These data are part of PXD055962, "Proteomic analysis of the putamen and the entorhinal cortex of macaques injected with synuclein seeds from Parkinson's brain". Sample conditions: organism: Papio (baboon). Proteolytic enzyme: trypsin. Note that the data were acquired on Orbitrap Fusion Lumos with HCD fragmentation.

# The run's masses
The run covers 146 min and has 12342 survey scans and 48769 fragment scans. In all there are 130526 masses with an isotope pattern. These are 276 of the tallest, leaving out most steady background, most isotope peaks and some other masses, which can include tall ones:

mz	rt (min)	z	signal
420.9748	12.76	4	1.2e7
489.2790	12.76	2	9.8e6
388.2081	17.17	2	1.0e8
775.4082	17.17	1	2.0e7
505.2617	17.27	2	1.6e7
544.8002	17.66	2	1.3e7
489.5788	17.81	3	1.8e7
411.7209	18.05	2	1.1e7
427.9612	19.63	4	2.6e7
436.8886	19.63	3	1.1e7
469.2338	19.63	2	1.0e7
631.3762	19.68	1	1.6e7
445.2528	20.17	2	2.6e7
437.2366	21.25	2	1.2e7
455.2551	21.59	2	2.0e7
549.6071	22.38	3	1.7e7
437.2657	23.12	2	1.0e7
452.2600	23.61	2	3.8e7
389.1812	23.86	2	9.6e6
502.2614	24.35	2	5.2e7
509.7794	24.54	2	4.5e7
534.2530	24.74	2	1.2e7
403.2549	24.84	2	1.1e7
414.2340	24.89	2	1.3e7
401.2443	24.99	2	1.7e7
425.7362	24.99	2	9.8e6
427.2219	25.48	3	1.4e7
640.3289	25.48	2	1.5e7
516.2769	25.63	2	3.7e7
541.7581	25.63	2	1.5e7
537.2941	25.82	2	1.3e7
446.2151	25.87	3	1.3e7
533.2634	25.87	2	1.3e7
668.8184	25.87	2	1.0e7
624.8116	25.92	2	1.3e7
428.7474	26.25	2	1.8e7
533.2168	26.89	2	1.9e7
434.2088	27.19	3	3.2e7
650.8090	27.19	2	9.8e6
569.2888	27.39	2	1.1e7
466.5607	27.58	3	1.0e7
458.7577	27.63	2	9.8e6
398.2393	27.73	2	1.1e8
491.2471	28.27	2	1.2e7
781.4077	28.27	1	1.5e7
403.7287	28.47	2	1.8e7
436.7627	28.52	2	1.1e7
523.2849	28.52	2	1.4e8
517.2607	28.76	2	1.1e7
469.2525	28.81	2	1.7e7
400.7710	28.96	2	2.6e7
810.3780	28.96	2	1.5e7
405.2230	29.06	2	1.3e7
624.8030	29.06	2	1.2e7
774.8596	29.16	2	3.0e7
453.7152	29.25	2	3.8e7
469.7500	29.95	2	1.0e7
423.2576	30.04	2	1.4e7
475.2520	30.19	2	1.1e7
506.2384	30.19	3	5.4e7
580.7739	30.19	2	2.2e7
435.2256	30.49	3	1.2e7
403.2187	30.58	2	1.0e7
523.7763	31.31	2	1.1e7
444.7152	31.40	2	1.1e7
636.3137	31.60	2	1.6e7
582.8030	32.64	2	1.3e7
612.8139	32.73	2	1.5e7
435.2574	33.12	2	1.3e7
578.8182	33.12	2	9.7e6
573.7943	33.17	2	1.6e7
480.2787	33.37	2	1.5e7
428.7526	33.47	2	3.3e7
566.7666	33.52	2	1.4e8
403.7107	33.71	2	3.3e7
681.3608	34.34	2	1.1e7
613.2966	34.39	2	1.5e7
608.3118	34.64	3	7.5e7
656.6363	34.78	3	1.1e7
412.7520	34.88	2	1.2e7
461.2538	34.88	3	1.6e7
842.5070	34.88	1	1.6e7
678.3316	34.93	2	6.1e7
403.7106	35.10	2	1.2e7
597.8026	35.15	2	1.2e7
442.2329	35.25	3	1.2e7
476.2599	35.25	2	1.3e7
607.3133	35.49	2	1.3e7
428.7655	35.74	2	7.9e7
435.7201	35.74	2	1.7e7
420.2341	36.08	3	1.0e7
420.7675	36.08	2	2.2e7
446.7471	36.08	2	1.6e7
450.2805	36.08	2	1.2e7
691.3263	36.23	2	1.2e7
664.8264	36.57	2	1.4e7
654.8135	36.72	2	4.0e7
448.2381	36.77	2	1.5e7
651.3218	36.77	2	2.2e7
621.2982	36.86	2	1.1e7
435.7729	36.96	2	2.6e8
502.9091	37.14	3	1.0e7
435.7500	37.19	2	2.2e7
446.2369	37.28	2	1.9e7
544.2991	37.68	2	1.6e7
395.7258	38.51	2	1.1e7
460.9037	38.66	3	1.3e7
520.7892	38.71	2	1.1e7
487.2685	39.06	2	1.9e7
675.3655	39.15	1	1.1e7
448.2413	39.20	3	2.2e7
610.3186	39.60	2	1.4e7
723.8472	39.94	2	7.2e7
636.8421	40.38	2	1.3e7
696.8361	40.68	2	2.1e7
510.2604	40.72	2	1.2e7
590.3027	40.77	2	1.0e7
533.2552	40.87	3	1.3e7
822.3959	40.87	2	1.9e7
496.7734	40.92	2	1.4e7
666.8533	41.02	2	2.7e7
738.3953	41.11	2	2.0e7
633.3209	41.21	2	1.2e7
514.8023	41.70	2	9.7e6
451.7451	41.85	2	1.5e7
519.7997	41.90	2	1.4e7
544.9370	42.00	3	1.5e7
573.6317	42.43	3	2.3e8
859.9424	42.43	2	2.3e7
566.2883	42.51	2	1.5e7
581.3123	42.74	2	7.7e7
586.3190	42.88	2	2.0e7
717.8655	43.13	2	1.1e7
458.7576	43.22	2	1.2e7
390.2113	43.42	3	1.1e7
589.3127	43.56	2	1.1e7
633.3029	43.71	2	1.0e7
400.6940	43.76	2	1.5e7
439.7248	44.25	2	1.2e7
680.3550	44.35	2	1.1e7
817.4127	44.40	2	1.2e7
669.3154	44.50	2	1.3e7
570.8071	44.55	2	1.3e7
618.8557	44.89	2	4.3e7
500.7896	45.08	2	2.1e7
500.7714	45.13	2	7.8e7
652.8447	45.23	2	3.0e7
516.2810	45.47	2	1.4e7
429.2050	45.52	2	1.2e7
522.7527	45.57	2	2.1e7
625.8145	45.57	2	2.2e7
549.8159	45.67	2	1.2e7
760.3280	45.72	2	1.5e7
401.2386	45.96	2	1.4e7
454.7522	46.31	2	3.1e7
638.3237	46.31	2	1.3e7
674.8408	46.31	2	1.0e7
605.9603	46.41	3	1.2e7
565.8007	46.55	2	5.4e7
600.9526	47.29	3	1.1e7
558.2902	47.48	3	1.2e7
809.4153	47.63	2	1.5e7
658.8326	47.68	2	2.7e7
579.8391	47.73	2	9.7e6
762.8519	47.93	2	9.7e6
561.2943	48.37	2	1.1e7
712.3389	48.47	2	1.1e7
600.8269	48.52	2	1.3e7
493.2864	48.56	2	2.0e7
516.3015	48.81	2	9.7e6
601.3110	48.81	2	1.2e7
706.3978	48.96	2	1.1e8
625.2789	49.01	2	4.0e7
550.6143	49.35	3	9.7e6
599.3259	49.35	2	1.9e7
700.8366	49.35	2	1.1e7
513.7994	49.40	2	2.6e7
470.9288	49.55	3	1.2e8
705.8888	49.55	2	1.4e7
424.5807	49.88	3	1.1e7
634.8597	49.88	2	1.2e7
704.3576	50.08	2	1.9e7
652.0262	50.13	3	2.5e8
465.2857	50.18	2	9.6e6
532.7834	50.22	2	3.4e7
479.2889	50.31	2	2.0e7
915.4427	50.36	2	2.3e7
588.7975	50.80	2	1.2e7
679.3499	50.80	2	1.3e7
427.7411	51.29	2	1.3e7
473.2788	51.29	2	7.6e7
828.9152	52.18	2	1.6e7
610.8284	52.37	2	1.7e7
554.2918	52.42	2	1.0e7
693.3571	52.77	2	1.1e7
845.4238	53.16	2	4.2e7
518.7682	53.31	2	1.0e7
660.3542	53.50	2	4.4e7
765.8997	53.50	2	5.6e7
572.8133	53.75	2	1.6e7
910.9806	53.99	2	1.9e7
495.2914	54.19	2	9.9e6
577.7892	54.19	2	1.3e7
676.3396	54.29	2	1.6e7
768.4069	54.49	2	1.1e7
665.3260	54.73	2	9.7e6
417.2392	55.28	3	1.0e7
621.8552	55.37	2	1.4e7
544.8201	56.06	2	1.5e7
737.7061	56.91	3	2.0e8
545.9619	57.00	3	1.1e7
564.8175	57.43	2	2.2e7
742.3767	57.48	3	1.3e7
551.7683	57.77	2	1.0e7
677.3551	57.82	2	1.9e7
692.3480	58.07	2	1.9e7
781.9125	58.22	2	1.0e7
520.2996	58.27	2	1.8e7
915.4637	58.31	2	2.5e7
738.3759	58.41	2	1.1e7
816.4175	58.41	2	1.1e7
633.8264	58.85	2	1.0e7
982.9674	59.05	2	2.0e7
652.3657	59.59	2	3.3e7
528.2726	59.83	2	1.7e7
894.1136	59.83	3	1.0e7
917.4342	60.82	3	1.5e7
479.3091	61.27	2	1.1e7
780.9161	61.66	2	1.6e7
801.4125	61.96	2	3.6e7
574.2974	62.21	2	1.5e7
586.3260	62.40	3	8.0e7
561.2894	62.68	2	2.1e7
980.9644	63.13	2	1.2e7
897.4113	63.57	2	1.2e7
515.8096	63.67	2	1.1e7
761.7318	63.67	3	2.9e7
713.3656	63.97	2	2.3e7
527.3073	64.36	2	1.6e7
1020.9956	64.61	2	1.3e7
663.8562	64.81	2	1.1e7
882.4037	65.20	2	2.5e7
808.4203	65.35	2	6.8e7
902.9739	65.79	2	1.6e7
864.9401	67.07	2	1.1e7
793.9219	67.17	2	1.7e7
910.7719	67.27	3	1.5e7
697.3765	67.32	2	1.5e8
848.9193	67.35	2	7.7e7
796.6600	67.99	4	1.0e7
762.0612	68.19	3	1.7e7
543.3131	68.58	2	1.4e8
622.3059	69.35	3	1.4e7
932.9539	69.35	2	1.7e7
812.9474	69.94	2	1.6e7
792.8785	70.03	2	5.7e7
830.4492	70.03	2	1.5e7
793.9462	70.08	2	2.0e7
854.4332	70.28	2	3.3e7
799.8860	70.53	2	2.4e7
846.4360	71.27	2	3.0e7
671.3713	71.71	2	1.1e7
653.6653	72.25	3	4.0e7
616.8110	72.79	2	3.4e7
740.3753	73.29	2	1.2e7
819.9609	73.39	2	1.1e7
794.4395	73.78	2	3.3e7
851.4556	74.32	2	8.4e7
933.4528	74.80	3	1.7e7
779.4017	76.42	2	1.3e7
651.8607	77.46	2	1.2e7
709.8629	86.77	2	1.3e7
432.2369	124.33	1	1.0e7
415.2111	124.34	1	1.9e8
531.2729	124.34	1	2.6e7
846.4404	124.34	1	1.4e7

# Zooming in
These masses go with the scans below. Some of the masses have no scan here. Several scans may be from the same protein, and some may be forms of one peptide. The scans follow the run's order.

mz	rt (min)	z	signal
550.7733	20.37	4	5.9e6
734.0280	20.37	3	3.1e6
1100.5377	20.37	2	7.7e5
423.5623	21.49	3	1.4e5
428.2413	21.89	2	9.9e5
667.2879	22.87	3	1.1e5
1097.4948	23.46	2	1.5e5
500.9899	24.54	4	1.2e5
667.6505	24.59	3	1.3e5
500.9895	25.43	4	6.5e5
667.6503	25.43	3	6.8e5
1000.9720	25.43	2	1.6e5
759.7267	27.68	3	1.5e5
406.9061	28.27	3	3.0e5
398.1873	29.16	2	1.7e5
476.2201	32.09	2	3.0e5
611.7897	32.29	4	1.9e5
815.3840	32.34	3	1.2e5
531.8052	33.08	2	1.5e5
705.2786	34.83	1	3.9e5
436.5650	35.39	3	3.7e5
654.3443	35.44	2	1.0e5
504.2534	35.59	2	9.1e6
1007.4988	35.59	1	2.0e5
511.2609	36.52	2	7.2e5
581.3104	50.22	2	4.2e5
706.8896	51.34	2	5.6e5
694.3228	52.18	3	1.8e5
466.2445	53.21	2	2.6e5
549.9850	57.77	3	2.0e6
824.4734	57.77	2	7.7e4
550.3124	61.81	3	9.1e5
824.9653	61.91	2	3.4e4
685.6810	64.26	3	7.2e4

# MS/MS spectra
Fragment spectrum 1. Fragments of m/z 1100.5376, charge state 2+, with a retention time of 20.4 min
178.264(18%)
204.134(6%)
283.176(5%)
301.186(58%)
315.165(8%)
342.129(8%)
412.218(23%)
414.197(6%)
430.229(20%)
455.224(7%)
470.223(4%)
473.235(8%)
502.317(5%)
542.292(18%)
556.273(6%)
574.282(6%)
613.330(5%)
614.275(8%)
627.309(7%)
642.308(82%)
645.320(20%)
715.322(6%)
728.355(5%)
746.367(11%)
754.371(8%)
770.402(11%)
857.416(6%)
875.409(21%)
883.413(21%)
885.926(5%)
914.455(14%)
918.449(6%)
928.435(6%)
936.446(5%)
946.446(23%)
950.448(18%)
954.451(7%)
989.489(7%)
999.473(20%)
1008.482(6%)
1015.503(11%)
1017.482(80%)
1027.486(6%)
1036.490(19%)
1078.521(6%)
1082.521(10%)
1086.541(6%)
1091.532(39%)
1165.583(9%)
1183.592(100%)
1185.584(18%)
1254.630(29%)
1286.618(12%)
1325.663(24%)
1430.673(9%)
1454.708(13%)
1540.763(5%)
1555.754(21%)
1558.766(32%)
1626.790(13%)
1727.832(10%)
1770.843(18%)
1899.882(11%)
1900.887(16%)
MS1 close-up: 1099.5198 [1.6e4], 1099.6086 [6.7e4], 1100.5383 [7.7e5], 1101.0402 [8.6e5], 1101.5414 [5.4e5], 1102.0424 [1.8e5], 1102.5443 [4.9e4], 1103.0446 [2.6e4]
Fragment annotation: 1183.59 -> y12, 642.31 -> y6, 1017.48 -> b11, 301.19 -> y3, 1091.53 -> precursor-H2O^2+, 1558.77 -> b17, 1254.63 -> y13, 1325.66 -> y14, 946.45 -> b10, 412.22 -> y4-H2O, 1555.75 -> y16, 875.41 -> b9, 430.23 -> y4, 999.47 -> b11-H2O, 645.32 -> b7, 1036.49 -> y22^2+, 1770.84 -> b19, 542.29 -> int. PATGSK, 950.45 -> b20^2+, 1900.89 -> b20 M+1, 914.46 -> y9, 1454.71 -> y15, 1626.79 -> y17, 1286.62 -> b14, 770.40 -> y7, 1899.88 -> b20, 746.37 -> b8, 1015.50 -> y10, 1727.83 -> y18, 1430.67 -> b16, 1165.58 -> y12-H2O, 315.17 -> b3, 342.13 -> int. PDE, 473.24 -> b5, 627.31 -> b7-H2O, 455.22 -> b5-H2O, 989.49 -> a11, 1086.54 -> y11, 928.44 -> b10-H2O, 556.27 -> b6-H2O, 1027.49 -> b22^2+, 204.13 -> y2, 918.45 -> a10, 574.28 -> b6, 414.20 -> int. PATGS, 728.36 -> b8-H2O, 1540.76 -> b17-H2O, 885.93 -> b19^2+, 283.18 -> y3-H2O, 470.22 -> int. KPDE
What it could be:
#1 KGEGTTATEAAPATGSKPDEPGK, 0.99

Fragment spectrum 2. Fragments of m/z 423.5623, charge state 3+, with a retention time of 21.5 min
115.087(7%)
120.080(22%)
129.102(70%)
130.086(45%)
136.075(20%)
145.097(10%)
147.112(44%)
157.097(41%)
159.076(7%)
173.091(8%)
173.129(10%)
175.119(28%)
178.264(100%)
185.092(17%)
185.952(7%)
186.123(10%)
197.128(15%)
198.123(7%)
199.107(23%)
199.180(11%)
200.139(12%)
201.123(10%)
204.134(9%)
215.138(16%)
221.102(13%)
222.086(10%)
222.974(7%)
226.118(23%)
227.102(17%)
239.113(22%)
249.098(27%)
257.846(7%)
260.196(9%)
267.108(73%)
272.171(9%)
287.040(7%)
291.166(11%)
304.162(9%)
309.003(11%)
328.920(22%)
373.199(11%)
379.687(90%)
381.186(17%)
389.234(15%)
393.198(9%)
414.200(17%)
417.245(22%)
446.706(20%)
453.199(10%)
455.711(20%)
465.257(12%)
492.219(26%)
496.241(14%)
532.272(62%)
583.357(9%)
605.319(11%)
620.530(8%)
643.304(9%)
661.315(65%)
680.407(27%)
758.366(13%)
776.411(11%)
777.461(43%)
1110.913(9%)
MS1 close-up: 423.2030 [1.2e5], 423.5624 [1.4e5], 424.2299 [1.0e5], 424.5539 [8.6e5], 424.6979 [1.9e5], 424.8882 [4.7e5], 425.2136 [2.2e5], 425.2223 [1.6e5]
Fragment annotation: 267.11 -> b2, 129.10 -> y1-H2O, 130.09 -> y1-NH3, 147.11 -> y1, 777.46 -> y7, 249.10 -> b2-H2O, 680.41 -> y6, 492.22 -> b4, 239.11 -> a2, 455.71 -> b8^2+, 446.71 -> b8-H2O^2+, 215.14 -> y4-NH3^2+, 389.23 -> y7^2+, 496.24 -> b9-H2O^2+, 583.36 -> y5, 260.20 -> y2
What it could be:
#1 HEPQPPHSVLK, 0.99
Probably co-isolated: SPEDLER [z=2] - 175.12 -> y1, 185.09 -> b2, 304.16 -> y2, 417.25 -> y3, 532.27 -> y4, 661.32 -> y5, 758.37 -> y6

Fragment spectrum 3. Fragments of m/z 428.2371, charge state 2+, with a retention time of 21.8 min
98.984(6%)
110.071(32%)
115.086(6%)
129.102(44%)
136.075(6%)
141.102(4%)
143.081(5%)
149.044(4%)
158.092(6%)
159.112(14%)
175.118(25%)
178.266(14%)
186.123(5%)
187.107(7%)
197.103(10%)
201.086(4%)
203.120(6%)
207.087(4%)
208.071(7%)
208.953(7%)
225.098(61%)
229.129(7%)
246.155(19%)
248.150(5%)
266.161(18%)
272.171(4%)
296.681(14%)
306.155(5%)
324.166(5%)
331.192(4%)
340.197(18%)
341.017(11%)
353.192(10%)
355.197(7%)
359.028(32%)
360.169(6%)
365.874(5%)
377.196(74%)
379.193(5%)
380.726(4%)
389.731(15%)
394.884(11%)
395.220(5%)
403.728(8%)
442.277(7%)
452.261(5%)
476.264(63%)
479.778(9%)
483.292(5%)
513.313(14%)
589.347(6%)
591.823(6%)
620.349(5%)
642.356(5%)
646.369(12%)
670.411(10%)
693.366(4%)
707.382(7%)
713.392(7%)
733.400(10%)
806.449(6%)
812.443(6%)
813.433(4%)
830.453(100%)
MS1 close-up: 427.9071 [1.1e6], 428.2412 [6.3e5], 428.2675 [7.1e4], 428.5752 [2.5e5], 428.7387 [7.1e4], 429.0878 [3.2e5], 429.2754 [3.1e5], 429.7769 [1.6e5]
Fragment annotation: 175.12 -> y1, 513.31 -> y5, 713.39 -> y7, 442.28 -> y4, 115.09 -> a2, 158.09 -> y1-NH3, 642.36 -> y6, 143.08 -> b2, 186.12 -> a3, 272.17 -> y2
What it could be:
#1 AAAEAAVPR, 0.90
Probably co-isolated: VSHKPSGLVMAR [z=3] - 187.11 -> b2, 246.16 -> y2, 324.17 -> b3, 377.20 -> y3, 452.26 -> b4, 476.26 -> y4, 589.35 -> y5, 646.37 -> y6, 693.37 -> b7, 733.40 -> y7, 806.45 -> b8, 830.45 -> y8

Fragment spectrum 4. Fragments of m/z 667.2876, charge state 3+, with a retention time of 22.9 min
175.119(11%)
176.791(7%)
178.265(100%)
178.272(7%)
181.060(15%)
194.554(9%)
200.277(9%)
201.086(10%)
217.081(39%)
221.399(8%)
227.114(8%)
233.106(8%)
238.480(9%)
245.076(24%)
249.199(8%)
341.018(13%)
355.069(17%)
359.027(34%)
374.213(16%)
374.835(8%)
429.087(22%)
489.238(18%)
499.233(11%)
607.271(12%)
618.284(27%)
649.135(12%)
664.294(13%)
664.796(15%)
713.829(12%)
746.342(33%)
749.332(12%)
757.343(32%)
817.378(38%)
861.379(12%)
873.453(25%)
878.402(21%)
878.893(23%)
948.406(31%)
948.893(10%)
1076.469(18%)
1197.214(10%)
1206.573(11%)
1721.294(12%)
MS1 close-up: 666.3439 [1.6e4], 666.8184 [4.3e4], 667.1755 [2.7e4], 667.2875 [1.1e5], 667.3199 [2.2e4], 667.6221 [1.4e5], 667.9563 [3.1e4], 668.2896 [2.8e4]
Fragment annotation: 217.08 -> a2, 817.38 -> y7, 746.34 -> y6, 757.34 -> y13^2+, 948.41 -> y8, 618.28 -> y5, 245.08 -> b2, 878.40 -> y15^2+, 1076.47 -> y9, 489.24 -> y4, 374.21 -> y3, 664.80 -> y11^2+ M+1, 664.29 -> y11^2+, 713.83 -> y12^2+, 607.27 -> y10^2+, 175.12 -> y1
What it could be:
#1 DENQSVNHQMAQEDAQR, 0.99

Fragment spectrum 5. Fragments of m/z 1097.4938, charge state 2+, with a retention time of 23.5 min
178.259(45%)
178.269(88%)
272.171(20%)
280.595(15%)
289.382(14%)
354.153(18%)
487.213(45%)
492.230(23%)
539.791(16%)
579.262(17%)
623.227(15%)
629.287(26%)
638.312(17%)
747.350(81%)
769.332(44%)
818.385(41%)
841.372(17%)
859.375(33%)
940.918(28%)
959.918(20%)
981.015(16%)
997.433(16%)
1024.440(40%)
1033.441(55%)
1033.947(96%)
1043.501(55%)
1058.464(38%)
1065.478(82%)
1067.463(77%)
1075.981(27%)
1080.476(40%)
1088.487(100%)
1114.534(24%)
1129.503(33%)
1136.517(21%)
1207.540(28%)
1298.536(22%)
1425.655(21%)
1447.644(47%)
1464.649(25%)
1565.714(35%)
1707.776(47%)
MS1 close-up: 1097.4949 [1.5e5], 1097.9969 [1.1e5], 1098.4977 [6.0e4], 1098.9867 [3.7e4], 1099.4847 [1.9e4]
Fragment annotation: no ion series assigned
What it could be: no confident match

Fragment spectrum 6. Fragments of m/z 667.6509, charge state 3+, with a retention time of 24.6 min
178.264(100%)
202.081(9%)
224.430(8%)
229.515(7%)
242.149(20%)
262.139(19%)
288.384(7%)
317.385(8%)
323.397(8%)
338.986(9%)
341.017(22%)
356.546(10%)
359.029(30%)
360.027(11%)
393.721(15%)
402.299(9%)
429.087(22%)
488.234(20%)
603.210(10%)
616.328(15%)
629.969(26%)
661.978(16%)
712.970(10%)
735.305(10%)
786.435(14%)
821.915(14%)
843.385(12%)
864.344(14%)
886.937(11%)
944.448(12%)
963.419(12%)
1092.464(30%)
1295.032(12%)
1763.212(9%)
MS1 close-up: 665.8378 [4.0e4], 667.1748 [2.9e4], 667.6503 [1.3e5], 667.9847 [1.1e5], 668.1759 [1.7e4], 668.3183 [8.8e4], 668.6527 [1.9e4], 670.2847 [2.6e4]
Fragment annotation: 488.23 -> y4, 262.14 -> y2, 661.98 -> precursor-NH3^3+, 616.33 -> y5, 393.72 -> y7^2+, 786.44 -> y7, 821.92 -> y14^2+, 843.39 -> b7, 202.08 -> a2
What it could be:
#1 NDEDQKIEQDGIKPEDK, 0.90

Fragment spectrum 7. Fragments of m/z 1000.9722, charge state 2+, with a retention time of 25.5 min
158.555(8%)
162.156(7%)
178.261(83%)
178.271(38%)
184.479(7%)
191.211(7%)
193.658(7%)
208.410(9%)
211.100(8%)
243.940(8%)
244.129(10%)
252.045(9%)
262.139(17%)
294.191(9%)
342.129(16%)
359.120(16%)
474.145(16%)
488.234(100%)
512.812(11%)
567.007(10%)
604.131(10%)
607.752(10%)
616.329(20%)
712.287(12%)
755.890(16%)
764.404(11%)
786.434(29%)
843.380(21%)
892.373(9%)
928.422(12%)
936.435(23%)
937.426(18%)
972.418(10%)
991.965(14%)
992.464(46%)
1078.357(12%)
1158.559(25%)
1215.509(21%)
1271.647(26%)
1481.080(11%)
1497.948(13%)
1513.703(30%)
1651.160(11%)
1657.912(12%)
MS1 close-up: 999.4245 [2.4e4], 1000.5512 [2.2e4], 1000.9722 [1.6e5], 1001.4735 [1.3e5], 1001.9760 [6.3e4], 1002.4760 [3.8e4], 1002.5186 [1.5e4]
The same neutral mass as scan 6, at another charge. Shared peaks include scan 6's b7, y2, y4, y5 and y7.
Fragment annotation: 488.23 -> y4, 992.46 -> precursor-NH3^2+, 1513.70 -> b13, 786.43 -> y7, 1271.65 -> y11, 1158.56 -> y10, 843.38 -> b7, 1215.51 -> b10, 616.33 -> y5, 262.14 -> y2, 342.13 -> int. PED, 755.89 -> y13-NH3^2+, 359.12 -> b3, 474.15 -> b4, 991.97 -> precursor-H2O^2+, 712.29 -> b6-H2O, 764.40 -> y13^2+, 972.42 -> b8, 244.13 -> y2-H2O
What it could be:
#1 NDEDQKIEQDGIKPEDK, 0.99

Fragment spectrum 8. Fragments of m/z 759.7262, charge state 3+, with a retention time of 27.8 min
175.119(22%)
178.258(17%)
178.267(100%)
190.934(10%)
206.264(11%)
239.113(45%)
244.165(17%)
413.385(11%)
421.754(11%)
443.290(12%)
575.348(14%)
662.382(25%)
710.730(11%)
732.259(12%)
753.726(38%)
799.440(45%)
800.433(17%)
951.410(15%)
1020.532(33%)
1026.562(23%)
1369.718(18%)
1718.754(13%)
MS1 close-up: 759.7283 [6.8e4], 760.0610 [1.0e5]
Fragment annotation: 799.44 -> y7, 239.11 -> b2, 753.73 -> precursor-H2O^3+, 662.38 -> y6, 1026.56 -> y9, 175.12 -> y1, 1369.72 -> y12
What it could be:
#1 HTALAANTQSQQNIHTTTLAR, 0.90

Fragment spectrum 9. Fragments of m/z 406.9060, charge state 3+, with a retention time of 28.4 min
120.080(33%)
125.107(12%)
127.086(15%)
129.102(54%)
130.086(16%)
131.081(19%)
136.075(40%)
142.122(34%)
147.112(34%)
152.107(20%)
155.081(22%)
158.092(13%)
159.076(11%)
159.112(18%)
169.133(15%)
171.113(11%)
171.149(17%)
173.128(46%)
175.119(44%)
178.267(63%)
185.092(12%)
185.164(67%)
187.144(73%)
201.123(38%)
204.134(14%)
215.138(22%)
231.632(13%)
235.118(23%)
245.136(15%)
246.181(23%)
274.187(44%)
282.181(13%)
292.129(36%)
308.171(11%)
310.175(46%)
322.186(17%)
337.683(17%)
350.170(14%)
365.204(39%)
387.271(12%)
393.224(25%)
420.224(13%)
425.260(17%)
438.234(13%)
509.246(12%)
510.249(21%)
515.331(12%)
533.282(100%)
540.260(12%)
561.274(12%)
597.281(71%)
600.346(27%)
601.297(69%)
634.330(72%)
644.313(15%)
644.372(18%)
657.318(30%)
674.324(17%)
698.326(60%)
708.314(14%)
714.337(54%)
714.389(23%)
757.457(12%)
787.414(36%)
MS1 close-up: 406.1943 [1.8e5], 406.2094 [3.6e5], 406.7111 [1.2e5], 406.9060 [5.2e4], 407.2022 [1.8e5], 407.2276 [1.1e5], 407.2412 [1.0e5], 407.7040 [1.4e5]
Fragment annotation: 274.19 -> y2, 175.12 -> y1, 365.20 -> b3, 644.37 -> y5, 231.63 -> b4^2+, 158.09 -> y1-NH3, 387.27 -> y3, 515.33 -> y4, 757.46 -> y6
What it could be:
#1 RHAPLEQLVR, 0.90

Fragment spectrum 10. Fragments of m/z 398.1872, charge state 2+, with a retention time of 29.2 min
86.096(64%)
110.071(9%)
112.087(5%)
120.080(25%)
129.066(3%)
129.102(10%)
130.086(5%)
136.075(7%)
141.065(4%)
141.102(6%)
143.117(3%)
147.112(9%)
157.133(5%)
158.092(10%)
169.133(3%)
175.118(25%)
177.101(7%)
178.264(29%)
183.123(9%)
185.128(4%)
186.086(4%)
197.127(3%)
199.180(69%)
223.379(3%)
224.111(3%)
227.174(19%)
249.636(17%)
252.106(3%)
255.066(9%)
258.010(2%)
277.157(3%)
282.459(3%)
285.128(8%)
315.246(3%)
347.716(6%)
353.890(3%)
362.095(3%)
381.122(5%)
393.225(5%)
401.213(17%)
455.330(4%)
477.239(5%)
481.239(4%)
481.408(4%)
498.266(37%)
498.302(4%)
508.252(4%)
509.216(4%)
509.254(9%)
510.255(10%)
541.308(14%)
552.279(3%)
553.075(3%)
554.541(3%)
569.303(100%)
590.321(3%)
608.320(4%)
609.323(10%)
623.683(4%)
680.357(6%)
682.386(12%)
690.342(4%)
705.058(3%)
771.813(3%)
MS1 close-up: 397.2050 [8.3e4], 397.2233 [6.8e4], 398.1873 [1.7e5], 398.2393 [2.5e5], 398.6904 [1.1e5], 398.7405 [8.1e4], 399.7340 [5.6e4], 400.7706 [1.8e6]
Fragment annotation: no ion series assigned
What it could be: no confident match

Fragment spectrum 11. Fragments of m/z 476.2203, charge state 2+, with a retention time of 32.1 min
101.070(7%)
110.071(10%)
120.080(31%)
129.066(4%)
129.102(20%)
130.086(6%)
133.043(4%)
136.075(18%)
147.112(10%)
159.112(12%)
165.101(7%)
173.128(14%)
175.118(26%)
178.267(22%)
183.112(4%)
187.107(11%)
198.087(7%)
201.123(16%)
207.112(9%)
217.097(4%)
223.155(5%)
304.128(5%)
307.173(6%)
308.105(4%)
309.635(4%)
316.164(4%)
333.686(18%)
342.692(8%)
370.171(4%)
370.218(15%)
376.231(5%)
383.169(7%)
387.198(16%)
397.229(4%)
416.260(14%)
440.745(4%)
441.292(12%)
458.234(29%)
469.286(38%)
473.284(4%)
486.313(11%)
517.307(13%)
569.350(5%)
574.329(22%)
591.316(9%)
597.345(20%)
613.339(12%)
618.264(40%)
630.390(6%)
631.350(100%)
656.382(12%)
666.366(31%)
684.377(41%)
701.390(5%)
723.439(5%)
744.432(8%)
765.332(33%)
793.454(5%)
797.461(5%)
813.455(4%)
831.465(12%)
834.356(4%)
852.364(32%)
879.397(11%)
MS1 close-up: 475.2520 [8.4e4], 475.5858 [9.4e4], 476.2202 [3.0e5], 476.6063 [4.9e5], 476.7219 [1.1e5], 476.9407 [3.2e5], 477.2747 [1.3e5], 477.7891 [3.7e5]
Fragment annotation: 618.26 -> y5, 765.33 -> y6, 852.36 -> y7, 120.08 -> F immonium, 458.23 -> y4, 175.12 -> y1, 387.20 -> y3, 159.11 -> a2, 187.11 -> b2, 383.17 -> y6^2+, 316.16 -> b3-H2O, 834.36 -> y7-H2O, 370.17 -> y3-NH3, 133.04 -> C(cam) immonium, 309.64 -> y5^2+
What it could be:
#1 VSFC[Carbamidomethyl]APDR, 0.99
Probably co-isolated: RVGGVQSLGGTGALR [z=3] - 370.22 -> b4, 416.26 -> y4, 469.29 -> b5, 517.31 -> y5, 574.33 -> y6, 597.35 -> b6, 631.35 -> y7, 684.38 -> b7, 744.43 -> y8, 797.46 -> b8, 831.47 -> y9

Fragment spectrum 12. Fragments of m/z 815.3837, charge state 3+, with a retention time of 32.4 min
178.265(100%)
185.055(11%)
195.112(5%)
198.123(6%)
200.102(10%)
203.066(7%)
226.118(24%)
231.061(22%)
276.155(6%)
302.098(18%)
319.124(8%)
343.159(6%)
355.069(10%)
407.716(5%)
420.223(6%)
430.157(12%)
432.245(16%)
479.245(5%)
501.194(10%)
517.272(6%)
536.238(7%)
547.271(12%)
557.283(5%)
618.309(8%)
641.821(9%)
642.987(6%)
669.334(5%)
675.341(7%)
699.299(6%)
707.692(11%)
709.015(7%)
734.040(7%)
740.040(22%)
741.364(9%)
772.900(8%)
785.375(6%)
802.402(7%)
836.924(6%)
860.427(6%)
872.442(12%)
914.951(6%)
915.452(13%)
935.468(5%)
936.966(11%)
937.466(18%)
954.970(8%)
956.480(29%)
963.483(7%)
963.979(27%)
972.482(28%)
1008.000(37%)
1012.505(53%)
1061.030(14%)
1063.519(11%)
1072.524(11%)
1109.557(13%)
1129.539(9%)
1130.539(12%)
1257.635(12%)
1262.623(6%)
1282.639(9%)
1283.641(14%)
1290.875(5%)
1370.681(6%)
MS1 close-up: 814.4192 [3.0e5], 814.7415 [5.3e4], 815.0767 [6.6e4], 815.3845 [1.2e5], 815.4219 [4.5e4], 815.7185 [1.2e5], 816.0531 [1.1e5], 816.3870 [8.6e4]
Fragment annotation: 1008.00 -> y20^2+, 972.48 -> y19^2+, 231.06 -> b2, 937.47 -> y18^2+ M+1, 302.10 -> b3, 432.25 -> y4, 1130.54 -> y11 M+1, 1257.64 -> y12, 872.44 -> y17^2+, 547.27 -> y5, 430.16 -> b4, 1063.52 -> y21-NH3^2+, 936.97 -> y18^2+, 501.19 -> b5, 1129.54 -> y11, 618.31 -> y6, 963.48 -> y19-H2O^2+, 203.07 -> a2, 343.16 -> int. AAEA, 836.92 -> y16^2+, 276.16 -> y2, 407.72 -> y8^2+
What it could be:
#1 DDAQAAEAEASKKDEAPVADGVEK, 0.99

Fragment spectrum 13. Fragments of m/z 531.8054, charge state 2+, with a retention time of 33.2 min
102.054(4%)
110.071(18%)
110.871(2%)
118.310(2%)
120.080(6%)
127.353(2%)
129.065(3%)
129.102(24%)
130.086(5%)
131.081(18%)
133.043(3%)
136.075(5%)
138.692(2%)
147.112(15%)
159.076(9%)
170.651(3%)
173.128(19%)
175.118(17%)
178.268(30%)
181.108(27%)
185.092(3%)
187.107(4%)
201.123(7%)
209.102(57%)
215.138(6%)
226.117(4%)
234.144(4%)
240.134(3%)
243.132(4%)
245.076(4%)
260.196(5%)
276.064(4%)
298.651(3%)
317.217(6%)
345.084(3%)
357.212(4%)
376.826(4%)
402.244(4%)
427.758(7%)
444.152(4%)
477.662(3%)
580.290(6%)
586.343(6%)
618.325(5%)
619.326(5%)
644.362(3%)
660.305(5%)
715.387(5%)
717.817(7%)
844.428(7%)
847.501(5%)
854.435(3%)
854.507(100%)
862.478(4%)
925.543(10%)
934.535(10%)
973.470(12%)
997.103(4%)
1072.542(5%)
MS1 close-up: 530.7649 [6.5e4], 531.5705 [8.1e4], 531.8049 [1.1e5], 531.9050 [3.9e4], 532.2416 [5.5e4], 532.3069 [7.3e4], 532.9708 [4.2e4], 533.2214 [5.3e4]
Fragment annotation: 854.51 -> y7, 209.10 -> b2, 181.11 -> a2, 110.07 -> H immonium, 175.12 -> y1, 925.54 -> y8, 427.76 -> y7^2+, 215.14 -> int. LE-CO, 102.05 -> E immonium, 243.13 -> int. LE
What it could be:
#1 HAPLEQLVR, 0.95
Probably co-isolated: SADC[Carbamidomethyl]SVEEEPWKR [z=3] - 159.08 -> b2, 586.34 -> y4, 715.39 -> y5, 844.43 -> y6, 973.47 -> y7, 1072.54 -> y8

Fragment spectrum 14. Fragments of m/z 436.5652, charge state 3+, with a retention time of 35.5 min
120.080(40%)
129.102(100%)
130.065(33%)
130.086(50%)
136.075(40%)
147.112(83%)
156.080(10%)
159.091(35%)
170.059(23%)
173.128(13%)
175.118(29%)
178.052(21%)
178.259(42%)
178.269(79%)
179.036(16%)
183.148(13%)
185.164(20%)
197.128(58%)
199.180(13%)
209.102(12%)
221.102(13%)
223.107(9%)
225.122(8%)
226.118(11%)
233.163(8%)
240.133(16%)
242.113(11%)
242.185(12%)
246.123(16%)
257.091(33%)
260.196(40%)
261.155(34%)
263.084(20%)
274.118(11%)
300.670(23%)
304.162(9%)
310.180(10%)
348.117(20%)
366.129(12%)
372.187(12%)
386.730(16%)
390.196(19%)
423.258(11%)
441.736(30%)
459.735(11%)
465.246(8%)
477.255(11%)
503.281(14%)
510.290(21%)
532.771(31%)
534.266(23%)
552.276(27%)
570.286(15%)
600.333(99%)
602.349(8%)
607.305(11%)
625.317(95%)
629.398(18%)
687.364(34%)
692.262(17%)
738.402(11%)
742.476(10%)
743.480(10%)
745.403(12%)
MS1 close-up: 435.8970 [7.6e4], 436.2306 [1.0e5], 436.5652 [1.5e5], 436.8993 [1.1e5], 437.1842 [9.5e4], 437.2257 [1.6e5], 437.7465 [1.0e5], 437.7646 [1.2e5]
Fragment annotation: 129.10 -> y1-H2O, 625.32 -> y5, 147.11 -> y1, 130.09 -> y1-NH3, 136.08 -> Y immonium, 260.20 -> y2, 552.28 -> b6-H2O, 510.29 -> y4, 348.12 -> int. DSY-H2O, 240.13 -> b2-H2O, 570.29 -> b6, 242.19 -> y2-H2O, 366.13 -> int. DSY, 226.12 -> int. PAG, 423.26 -> y3, 738.40 -> y6, 607.31 -> y5-H2O, 465.25 -> b5-H2O
What it could be:
#1 EKPAGSIDSYLK, 0.99
Probably co-isolated: WSPLENK [z=2] - 261.16 -> y2, 274.12 -> b2, 390.20 -> y3, 503.28 -> y4, 600.33 -> y5, 687.36 -> y6

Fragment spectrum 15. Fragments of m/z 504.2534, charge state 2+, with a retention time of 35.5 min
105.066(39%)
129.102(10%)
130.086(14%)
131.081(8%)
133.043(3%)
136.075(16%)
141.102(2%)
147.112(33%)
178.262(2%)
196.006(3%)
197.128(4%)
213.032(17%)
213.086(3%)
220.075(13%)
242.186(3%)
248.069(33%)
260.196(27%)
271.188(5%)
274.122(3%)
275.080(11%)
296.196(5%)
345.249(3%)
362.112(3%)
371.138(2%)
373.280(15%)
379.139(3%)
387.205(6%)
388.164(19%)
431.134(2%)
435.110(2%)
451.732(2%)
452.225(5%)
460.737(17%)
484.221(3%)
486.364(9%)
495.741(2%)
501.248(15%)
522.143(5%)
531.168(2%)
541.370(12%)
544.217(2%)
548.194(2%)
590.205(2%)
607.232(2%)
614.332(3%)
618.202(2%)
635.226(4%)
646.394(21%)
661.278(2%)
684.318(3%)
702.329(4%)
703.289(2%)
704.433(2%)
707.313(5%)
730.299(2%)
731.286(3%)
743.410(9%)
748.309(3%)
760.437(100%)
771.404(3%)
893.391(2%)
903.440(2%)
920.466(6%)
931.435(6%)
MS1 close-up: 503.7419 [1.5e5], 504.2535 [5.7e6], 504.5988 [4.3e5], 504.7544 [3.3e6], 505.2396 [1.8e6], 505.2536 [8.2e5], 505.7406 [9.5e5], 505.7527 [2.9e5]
Fragment annotation: 760.44 -> y6, 147.11 -> y1, 248.07 -> b2, 260.20 -> y2, 646.39 -> y5, 388.16 -> int. NC[Carbamidomethyl]L, 460.74 -> y7^2+, 373.28 -> y3, 501.25 -> int. NC[Carbamidomethyl]LL, 130.09 -> y1-NH3, 220.08 -> a2, 275.08 -> int. C[Carbamidomethyl]N, 129.10 -> y1-H2O, 486.36 -> y4, 743.41 -> y6-NH3, 920.47 -> y7, 387.21 -> int. C[Carbamidomethyl]LL, 452.23 -> y7-NH3^2+, 522.14 -> b4, 635.23 -> b5, 133.04 -> C(cam) immonium, 748.31 -> b6, 731.29 -> b6-NH3, 362.11 -> b3, 242.19 -> y2-H2O, 274.12 -> int. C[Carbamidomethyl]L, 495.74 -> precursor-NH3^2+, 618.20 -> b5-NH3, 548.19 -> int. C[Carbamidomethyl]NC[Carbamidomethyl]L, 435.11 -> int. C[Carbamidomethyl]NC[Carbamidomethyl], 730.30 -> b6-H2O, 903.44 -> y7-NH3, 607.23 -> a5
What it could be:
#1 SC[Carbamidomethyl]NC[Carbamidomethyl]LLLK, 0.99

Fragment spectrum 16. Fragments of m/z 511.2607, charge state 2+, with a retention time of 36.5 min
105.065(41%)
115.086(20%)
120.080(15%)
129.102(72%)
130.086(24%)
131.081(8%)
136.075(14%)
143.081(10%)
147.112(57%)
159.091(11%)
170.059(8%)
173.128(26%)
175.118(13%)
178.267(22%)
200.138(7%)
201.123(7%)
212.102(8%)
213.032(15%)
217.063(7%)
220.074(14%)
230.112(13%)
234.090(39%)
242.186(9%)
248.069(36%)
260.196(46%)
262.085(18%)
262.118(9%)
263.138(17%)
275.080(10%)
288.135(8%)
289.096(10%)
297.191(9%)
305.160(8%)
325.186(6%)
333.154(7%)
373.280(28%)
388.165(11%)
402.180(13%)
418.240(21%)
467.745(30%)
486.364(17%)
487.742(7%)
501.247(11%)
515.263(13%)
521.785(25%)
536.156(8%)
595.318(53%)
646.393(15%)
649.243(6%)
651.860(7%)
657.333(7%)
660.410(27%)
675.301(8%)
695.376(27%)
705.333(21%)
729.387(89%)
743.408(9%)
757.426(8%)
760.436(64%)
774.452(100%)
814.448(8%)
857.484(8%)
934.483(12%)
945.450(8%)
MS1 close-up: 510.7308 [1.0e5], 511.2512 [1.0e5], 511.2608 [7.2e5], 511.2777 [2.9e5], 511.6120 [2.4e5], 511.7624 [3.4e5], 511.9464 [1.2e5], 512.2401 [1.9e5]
Compared with scan 15, the neutral mass is about 14.01 Da heavier. Recurring here: that scan's b2, y1, y2, y3 and y4. Moved by the same mass: that scan's b4 to 536.16, b5 to 649.24, y5 to 660.41, y6 to 774.45, y7 to 934.48.
Fragment annotation: 774.45 -> y6, 129.10 -> y1-H2O, 147.11 -> y1, 260.20 -> y2, 248.07 -> b2, 467.75 -> y7^2+, 373.28 -> y3, 660.41 -> y5, 130.09 -> y1-NH3, 486.36 -> y4, 220.07 -> a2, 402.18 -> int. NC[Propionamide]L, 515.26 -> int. NC[Propionamide]LL, 934.48 -> y7, 242.19 -> y2-H2O, 536.16 -> b4, 757.43 -> y6-NH3, 649.24 -> b5
What it could be:
#1 SC[Carbamidomethyl]NC[Propionamide]LLLK, 0.90

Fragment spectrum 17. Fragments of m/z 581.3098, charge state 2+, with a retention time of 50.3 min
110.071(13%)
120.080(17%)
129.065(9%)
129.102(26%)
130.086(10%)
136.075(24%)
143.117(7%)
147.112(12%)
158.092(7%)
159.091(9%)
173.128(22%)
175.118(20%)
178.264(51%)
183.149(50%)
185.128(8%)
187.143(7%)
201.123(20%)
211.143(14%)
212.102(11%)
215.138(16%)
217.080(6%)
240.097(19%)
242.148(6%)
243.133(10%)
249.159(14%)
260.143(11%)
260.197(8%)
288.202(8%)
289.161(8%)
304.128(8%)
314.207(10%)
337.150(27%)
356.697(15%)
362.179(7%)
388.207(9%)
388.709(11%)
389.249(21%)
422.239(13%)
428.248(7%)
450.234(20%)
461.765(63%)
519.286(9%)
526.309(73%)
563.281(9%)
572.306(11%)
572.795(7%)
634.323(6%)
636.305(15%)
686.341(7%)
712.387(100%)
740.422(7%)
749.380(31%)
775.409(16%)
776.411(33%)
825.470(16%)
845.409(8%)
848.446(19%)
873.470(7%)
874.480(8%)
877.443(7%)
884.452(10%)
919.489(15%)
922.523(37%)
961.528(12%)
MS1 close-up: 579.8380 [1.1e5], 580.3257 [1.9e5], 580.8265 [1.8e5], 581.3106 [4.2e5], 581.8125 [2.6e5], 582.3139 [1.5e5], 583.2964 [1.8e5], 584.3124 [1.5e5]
Fragment annotation: 712.39 -> y5, 526.31 -> y4, 461.77 -> y7^2+, 183.15 -> int. PI-CO, 922.52 -> y7, 337.15 -> b3, 389.25 -> y3, 175.12 -> y1, 450.23 -> b4, 240.10 -> b2, 825.47 -> y6, 215.14 -> int. TL, 356.70 -> y5^2+, 211.14 -> int. PI, 422.24 -> a4, 110.07 -> H immonium, 212.10 -> a2, 572.31 -> precursor-H2O^2+, 159.09 -> W immonium, 288.20 -> y2, 158.09 -> y1-NH3, 572.80 -> precursor-NH3^2+, 187.14 -> int. TL-CO
What it could be:
#1 [Gln->pyro-Glu]-QQPIWHTLR, 0.99

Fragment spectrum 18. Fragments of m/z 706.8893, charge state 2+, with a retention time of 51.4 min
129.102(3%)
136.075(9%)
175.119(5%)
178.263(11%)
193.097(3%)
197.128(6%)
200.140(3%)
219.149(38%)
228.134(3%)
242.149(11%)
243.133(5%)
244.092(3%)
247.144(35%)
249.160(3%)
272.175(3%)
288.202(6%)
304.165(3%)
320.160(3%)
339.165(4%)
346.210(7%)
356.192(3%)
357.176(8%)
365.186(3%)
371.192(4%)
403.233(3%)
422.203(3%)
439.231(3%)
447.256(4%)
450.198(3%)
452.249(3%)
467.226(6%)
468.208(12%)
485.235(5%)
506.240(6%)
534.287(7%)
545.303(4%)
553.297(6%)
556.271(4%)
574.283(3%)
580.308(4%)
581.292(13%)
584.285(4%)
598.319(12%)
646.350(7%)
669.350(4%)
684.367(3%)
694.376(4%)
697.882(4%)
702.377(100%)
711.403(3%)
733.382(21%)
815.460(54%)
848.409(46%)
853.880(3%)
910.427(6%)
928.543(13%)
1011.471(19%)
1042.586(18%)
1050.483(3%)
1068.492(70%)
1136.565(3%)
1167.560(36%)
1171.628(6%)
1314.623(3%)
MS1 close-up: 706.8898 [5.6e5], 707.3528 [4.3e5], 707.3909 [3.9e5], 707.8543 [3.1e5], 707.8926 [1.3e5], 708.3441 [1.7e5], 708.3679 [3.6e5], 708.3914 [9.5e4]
Fragment annotation: 1042.59 -> y10, 242.15 -> b2, 288.20 -> y2, 1171.63 -> y11, 175.12 -> y1, 371.19 -> b3, 697.88 -> precursor-H2O^2+
What it could be:
#1 LQEGVPDTIATLR, 0.45
#2 PATSPLISTTTPAR, 0.15
#3 other, 0.40

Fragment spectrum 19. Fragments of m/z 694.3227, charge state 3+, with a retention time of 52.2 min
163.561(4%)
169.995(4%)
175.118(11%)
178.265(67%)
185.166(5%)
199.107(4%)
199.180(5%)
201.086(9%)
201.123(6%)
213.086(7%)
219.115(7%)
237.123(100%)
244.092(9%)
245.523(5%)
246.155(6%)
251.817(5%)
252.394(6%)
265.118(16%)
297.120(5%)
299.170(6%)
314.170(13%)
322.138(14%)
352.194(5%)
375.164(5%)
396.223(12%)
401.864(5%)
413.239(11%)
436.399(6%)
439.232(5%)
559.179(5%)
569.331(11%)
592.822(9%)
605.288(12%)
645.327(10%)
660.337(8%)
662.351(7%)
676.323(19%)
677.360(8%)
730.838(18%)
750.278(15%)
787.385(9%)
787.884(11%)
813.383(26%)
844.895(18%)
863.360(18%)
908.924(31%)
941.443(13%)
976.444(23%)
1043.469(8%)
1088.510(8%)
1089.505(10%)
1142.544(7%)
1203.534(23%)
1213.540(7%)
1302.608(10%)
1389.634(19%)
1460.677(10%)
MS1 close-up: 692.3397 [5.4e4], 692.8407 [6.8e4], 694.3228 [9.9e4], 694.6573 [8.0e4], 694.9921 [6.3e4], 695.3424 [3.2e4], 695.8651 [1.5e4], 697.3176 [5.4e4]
Fragment annotation: 237.12 -> a2, 908.92 -> y17^2+, 813.38 -> y7, 1203.53 -> y10, 676.32 -> y6, 1389.63 -> y12, 844.90 -> y15^2+, 730.84 -> y13^2+, 265.12 -> b2, 322.14 -> b3, 941.44 -> y8, 605.29 -> y5, 787.88 -> y14^2+ M+1, 175.12 -> y1, 1302.61 -> y11, 1089.51 -> y9 M+1, 1460.68 -> y13, 787.39 -> y14^2+, 244.09 -> int. GAD, 1088.51 -> y9, 246.16 -> y2, 375.16 -> b4-H2O
What it could be:
#1 TYGADLASVDFQHATEEAR, 0.99
Probably co-isolated: AELVLIDEDDEK [z=2] - 201.09 -> b2, 314.17 -> b3, 413.24 -> b4, 750.28 -> y6, 863.36 -> y7, 976.44 -> y8

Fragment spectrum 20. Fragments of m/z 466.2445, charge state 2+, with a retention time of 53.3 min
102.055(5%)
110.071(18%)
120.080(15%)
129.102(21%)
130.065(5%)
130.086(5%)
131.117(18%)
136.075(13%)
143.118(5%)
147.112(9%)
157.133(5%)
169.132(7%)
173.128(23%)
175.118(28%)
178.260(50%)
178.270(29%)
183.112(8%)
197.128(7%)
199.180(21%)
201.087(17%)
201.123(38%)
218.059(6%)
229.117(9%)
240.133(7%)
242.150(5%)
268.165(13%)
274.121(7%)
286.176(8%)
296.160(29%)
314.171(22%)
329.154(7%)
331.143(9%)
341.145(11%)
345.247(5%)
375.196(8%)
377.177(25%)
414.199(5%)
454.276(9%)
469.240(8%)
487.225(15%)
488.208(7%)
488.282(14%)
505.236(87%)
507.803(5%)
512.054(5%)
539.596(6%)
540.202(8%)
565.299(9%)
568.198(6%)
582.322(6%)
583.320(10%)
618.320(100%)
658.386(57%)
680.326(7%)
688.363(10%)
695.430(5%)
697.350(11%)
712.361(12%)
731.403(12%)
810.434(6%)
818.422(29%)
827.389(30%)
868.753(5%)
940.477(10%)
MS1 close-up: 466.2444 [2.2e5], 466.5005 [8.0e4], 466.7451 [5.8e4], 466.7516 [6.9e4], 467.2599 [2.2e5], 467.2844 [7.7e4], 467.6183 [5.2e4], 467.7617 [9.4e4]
Fragment annotation: 618.32 -> y5, 505.24 -> y4, 296.16 -> b3-H2O, 175.12 -> y1, 377.18 -> y3, 314.17 -> b3, 201.09 -> b2, 487.23 -> y4-H2O, 731.40 -> y6, 286.18 -> a3, 488.21 -> y4-NH3
What it could be:
#1 [Acetyl]-ASLLQSDR, 0.99

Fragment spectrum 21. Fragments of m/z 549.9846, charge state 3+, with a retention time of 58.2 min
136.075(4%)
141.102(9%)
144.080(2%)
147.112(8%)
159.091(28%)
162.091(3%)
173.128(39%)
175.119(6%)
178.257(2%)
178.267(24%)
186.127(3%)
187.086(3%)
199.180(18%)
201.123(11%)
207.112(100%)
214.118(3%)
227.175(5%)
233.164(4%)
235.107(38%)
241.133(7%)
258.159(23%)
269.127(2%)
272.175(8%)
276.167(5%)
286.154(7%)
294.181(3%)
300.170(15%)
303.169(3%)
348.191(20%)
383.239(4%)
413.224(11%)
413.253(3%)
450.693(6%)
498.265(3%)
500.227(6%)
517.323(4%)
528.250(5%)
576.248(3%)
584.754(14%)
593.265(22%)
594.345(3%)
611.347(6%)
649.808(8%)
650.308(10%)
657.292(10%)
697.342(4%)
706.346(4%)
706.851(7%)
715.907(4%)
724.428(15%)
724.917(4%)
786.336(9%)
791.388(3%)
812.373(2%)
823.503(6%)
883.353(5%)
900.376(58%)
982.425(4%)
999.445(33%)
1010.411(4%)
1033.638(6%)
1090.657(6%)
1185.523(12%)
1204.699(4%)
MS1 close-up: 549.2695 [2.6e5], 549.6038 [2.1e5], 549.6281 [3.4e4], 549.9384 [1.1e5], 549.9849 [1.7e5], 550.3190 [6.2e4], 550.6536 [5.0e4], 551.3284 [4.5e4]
Fragment annotation: 173.13 -> a2, 724.43 -> y6, 201.12 -> b2, 147.11 -> y1, 611.35 -> y5, 1090.66 -> y10, 1033.64 -> y9, 823.50 -> y7, 715.91 -> y14-NH3^2+, 517.32 -> y9^2+, 383.24 -> y3, 1204.70 -> y11, 498.27 -> y4, 594.35 -> y11-NH3^2+
What it could be:
#1 TVSGVNGPLVILDHVK, 0.99

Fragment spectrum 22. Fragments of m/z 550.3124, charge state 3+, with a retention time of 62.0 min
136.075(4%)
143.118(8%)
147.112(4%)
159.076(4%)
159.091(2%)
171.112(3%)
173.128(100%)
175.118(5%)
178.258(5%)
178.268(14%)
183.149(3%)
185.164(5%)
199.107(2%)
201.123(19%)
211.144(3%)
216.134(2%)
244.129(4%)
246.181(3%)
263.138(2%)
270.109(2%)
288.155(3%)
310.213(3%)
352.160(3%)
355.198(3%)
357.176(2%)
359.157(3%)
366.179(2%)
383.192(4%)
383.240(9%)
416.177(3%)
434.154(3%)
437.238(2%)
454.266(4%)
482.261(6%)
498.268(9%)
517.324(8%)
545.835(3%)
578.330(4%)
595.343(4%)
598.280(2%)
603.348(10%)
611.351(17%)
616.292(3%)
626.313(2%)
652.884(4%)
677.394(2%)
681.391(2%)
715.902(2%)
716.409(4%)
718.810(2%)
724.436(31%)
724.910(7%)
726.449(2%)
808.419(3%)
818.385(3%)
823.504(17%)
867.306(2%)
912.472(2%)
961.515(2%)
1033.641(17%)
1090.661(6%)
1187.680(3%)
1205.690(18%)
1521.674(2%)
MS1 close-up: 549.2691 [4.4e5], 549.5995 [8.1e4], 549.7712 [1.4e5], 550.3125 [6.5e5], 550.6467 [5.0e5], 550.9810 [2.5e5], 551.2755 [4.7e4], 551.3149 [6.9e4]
Compared with scan 21, this peptide measures about 0.98 Da heavier. The peaks in common include scan 21's y3, y4, y5, y6, y7, y9, y9^2+ and y10. Shifted by that mass: that scan's y11 to 1205.69.
Fragment annotation: 173.13 -> a2, 724.44 -> y6, 201.12 -> b2, 1205.69 -> y11, 823.50 -> y7, 1033.64 -> y9, 611.35 -> y5, 603.35 -> y11^2+, 498.27 -> y4, 383.24 -> y3, 517.32 -> y9^2+, 724.91 -> y14^2+, 1090.66 -> y10, 244.13 -> int. VSG, 383.19 -> int. N[Deamidated]GPL, 147.11 -> y1, 652.88 -> y12^2+, 183.15 -> int. PL-CO, 545.84 -> y10^2+, 352.16 -> int. DHV, 246.18 -> y2, 616.29 -> b7, 211.14 -> int. PL, 808.42 -> b9-H2O, 359.16 -> int. SGVN[Deamidated], 1187.68 -> y11-H2O, 310.21 -> int. PLV, 288.16 -> b3, 366.18 -> int. LDH, 270.11 -> int. N[Deamidated]GP, 681.39 -> y13^2+, 598.28 -> b7-H2O, 715.90 -> y14-H2O^2+
What it could be:
#1 TVSGVN[Deamidated]GPLVILDHVK, 0.99

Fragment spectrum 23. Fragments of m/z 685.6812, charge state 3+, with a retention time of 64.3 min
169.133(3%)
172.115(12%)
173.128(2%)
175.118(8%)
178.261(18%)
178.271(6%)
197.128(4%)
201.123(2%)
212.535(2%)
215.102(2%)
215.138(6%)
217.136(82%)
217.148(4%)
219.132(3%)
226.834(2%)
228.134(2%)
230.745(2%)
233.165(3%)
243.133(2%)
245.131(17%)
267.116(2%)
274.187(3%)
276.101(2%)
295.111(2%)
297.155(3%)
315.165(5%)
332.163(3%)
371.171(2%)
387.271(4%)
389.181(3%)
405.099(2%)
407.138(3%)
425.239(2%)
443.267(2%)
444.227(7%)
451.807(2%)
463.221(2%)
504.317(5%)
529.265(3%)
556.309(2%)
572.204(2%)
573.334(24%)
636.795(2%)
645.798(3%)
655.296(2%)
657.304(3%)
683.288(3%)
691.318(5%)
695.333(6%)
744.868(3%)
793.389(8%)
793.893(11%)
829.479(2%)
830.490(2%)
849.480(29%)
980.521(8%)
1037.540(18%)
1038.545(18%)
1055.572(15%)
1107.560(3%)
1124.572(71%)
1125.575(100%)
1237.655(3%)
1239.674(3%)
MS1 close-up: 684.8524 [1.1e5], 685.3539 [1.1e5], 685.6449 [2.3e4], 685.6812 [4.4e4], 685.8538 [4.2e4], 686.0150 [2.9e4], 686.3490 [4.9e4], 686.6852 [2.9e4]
Fragment annotation: 793.89 -> y14^2+ M+1, 793.39 -> y14^2+, 175.12 -> y1, 215.14 -> a2, 695.33 -> y12^2+, 691.32 -> y6, 645.80 -> y11^2+, 744.87 -> y13^2+, 636.80 -> y11-H2O^2+, 243.13 -> b2
What it could be:
#1 ELLNPVVEFVSHPSATC[Carbamidomethyl]R, 0.90
Probably co-isolated: MISGMYLGEIVR [z=2] - 245.13 -> b2, 274.19 -> y2, 332.16 -> b3, 387.27 -> y3, 389.18 -> b4, 573.33 -> y5, 683.29 -> b6, 849.48 -> y7, 980.52 -> y8, 1037.54 -> y9, 1124.57 -> y10, 1237.66 -> y11

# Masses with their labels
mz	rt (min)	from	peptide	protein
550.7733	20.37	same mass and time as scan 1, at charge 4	KGEGTTATEAAPATGSKPDEPGK	GAP43
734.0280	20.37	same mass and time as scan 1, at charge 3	KGEGTTATEAAPATGSKPDEPGK	GAP43
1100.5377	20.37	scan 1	KGEGTTATEAAPATGSKPDEPGK	GAP43
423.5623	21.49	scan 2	HEPQPPHSVLK	NCKIPSD
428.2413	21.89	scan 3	AAAEAAVPR	NCKIPSD
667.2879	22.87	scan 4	DENQSVNHQMAQEDAQR	ANXA7
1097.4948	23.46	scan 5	not assigned	-
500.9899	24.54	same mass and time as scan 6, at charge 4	NDEDQKIEQDGIKPEDK	GAP43
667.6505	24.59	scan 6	NDEDQKIEQDGIKPEDK	GAP43
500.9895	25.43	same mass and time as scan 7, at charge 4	NDEDQKIEQDGIKPEDK	GAP43
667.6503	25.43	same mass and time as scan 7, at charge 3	NDEDQKIEQDGIKPEDK	GAP43
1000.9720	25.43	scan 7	NDEDQKIEQDGIKPEDK	GAP43
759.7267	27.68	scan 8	HTALAANTQSQQNIHTTTLAR	WDR7
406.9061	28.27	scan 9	RHAPLEQLVR	NUMBL
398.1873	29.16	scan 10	not assigned	-
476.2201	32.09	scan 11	VSFC[Carbamidomethyl]APDR	NUMBL
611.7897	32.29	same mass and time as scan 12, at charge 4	DDAQAAEAEASKKDEAPVADGVEK	GAP43
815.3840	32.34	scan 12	DDAQAAEAEASKKDEAPVADGVEK	GAP43
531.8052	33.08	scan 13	HAPLEQLVR	NUMBL
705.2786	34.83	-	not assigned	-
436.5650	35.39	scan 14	EKPAGSIDSYLK	KIAA0513 (A0A8I5R1M9)
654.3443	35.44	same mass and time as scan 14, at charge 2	EKPAGSIDSYLK	KIAA0513 (A0A8I5R1M9)
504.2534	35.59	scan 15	SC[Carbamidomethyl]NC[Carbamidomethyl]LLLK	phosphopyruvate hydratase (A0A096MWA8)
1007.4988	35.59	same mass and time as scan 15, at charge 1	SC[Carbamidomethyl]NC[Carbamidomethyl]LLLK	phosphopyruvate hydratase (A0A096MWA8)
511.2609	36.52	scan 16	SC[Carbamidomethyl]NC[Propionamide]LLLK	phosphopyruvate hydratase (A0A096MWA8)
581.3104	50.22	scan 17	[Gln->pyro-Glu]-QQPIWHTLR	KIAA0513 (A0A8I5R1M9)
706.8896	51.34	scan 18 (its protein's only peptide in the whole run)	LQEGVPDTIATLR (only a guess)	ATP10B, if the peptide is right (rests on one peptide)
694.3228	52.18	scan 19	TYGADLASVDFQHATEEAR	SERPINB1
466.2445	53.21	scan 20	[Acetyl]-ASLLQSDR	DCTN4
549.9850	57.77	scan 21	TVSGVNGPLVILDHVK	ATP6V1B2
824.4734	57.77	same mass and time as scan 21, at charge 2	TVSGVNGPLVILDHVK	ATP6V1B2
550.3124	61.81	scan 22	TVSGVN[Deamidated]GPLVILDHVK	ATP6V1B2
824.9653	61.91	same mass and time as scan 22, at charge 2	TVSGVN[Deamidated]GPLVILDHVK	ATP6V1B2
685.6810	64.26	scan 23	ELLNPVVEFVSHPSATC[Carbamidomethyl]R	PRKDC

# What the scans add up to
- Scans 1, 6, 7 and 12: 3 peptides of Neuromodulin (GAP43, A0A8I5N5I7, Papio anubis). These scans cover residues 49-65 and 92-138 of its 273 residues.
- Scans 2 and 3: 2 peptides of NCK interacting protein with SH3 domain (NCKIPSD, A0A096MZX4, Papio anubis). These scans cover residues 302-310 and 606-616 of its 722 residues.
- Scans 9, 11 and 13: 3 peptides of Numb-like protein (NUMBL, A0A8I5NDS0, Papio anubis). These scans cover residues 167-174 and 316-325 of its 632 residues.
- Scans 14 and 17: 2 peptides of KIAA0513 (KIAA0513, A0A8I5R1M9, Papio anubis). These scans cover residues 203-214 and 297-305 of its 411 residues.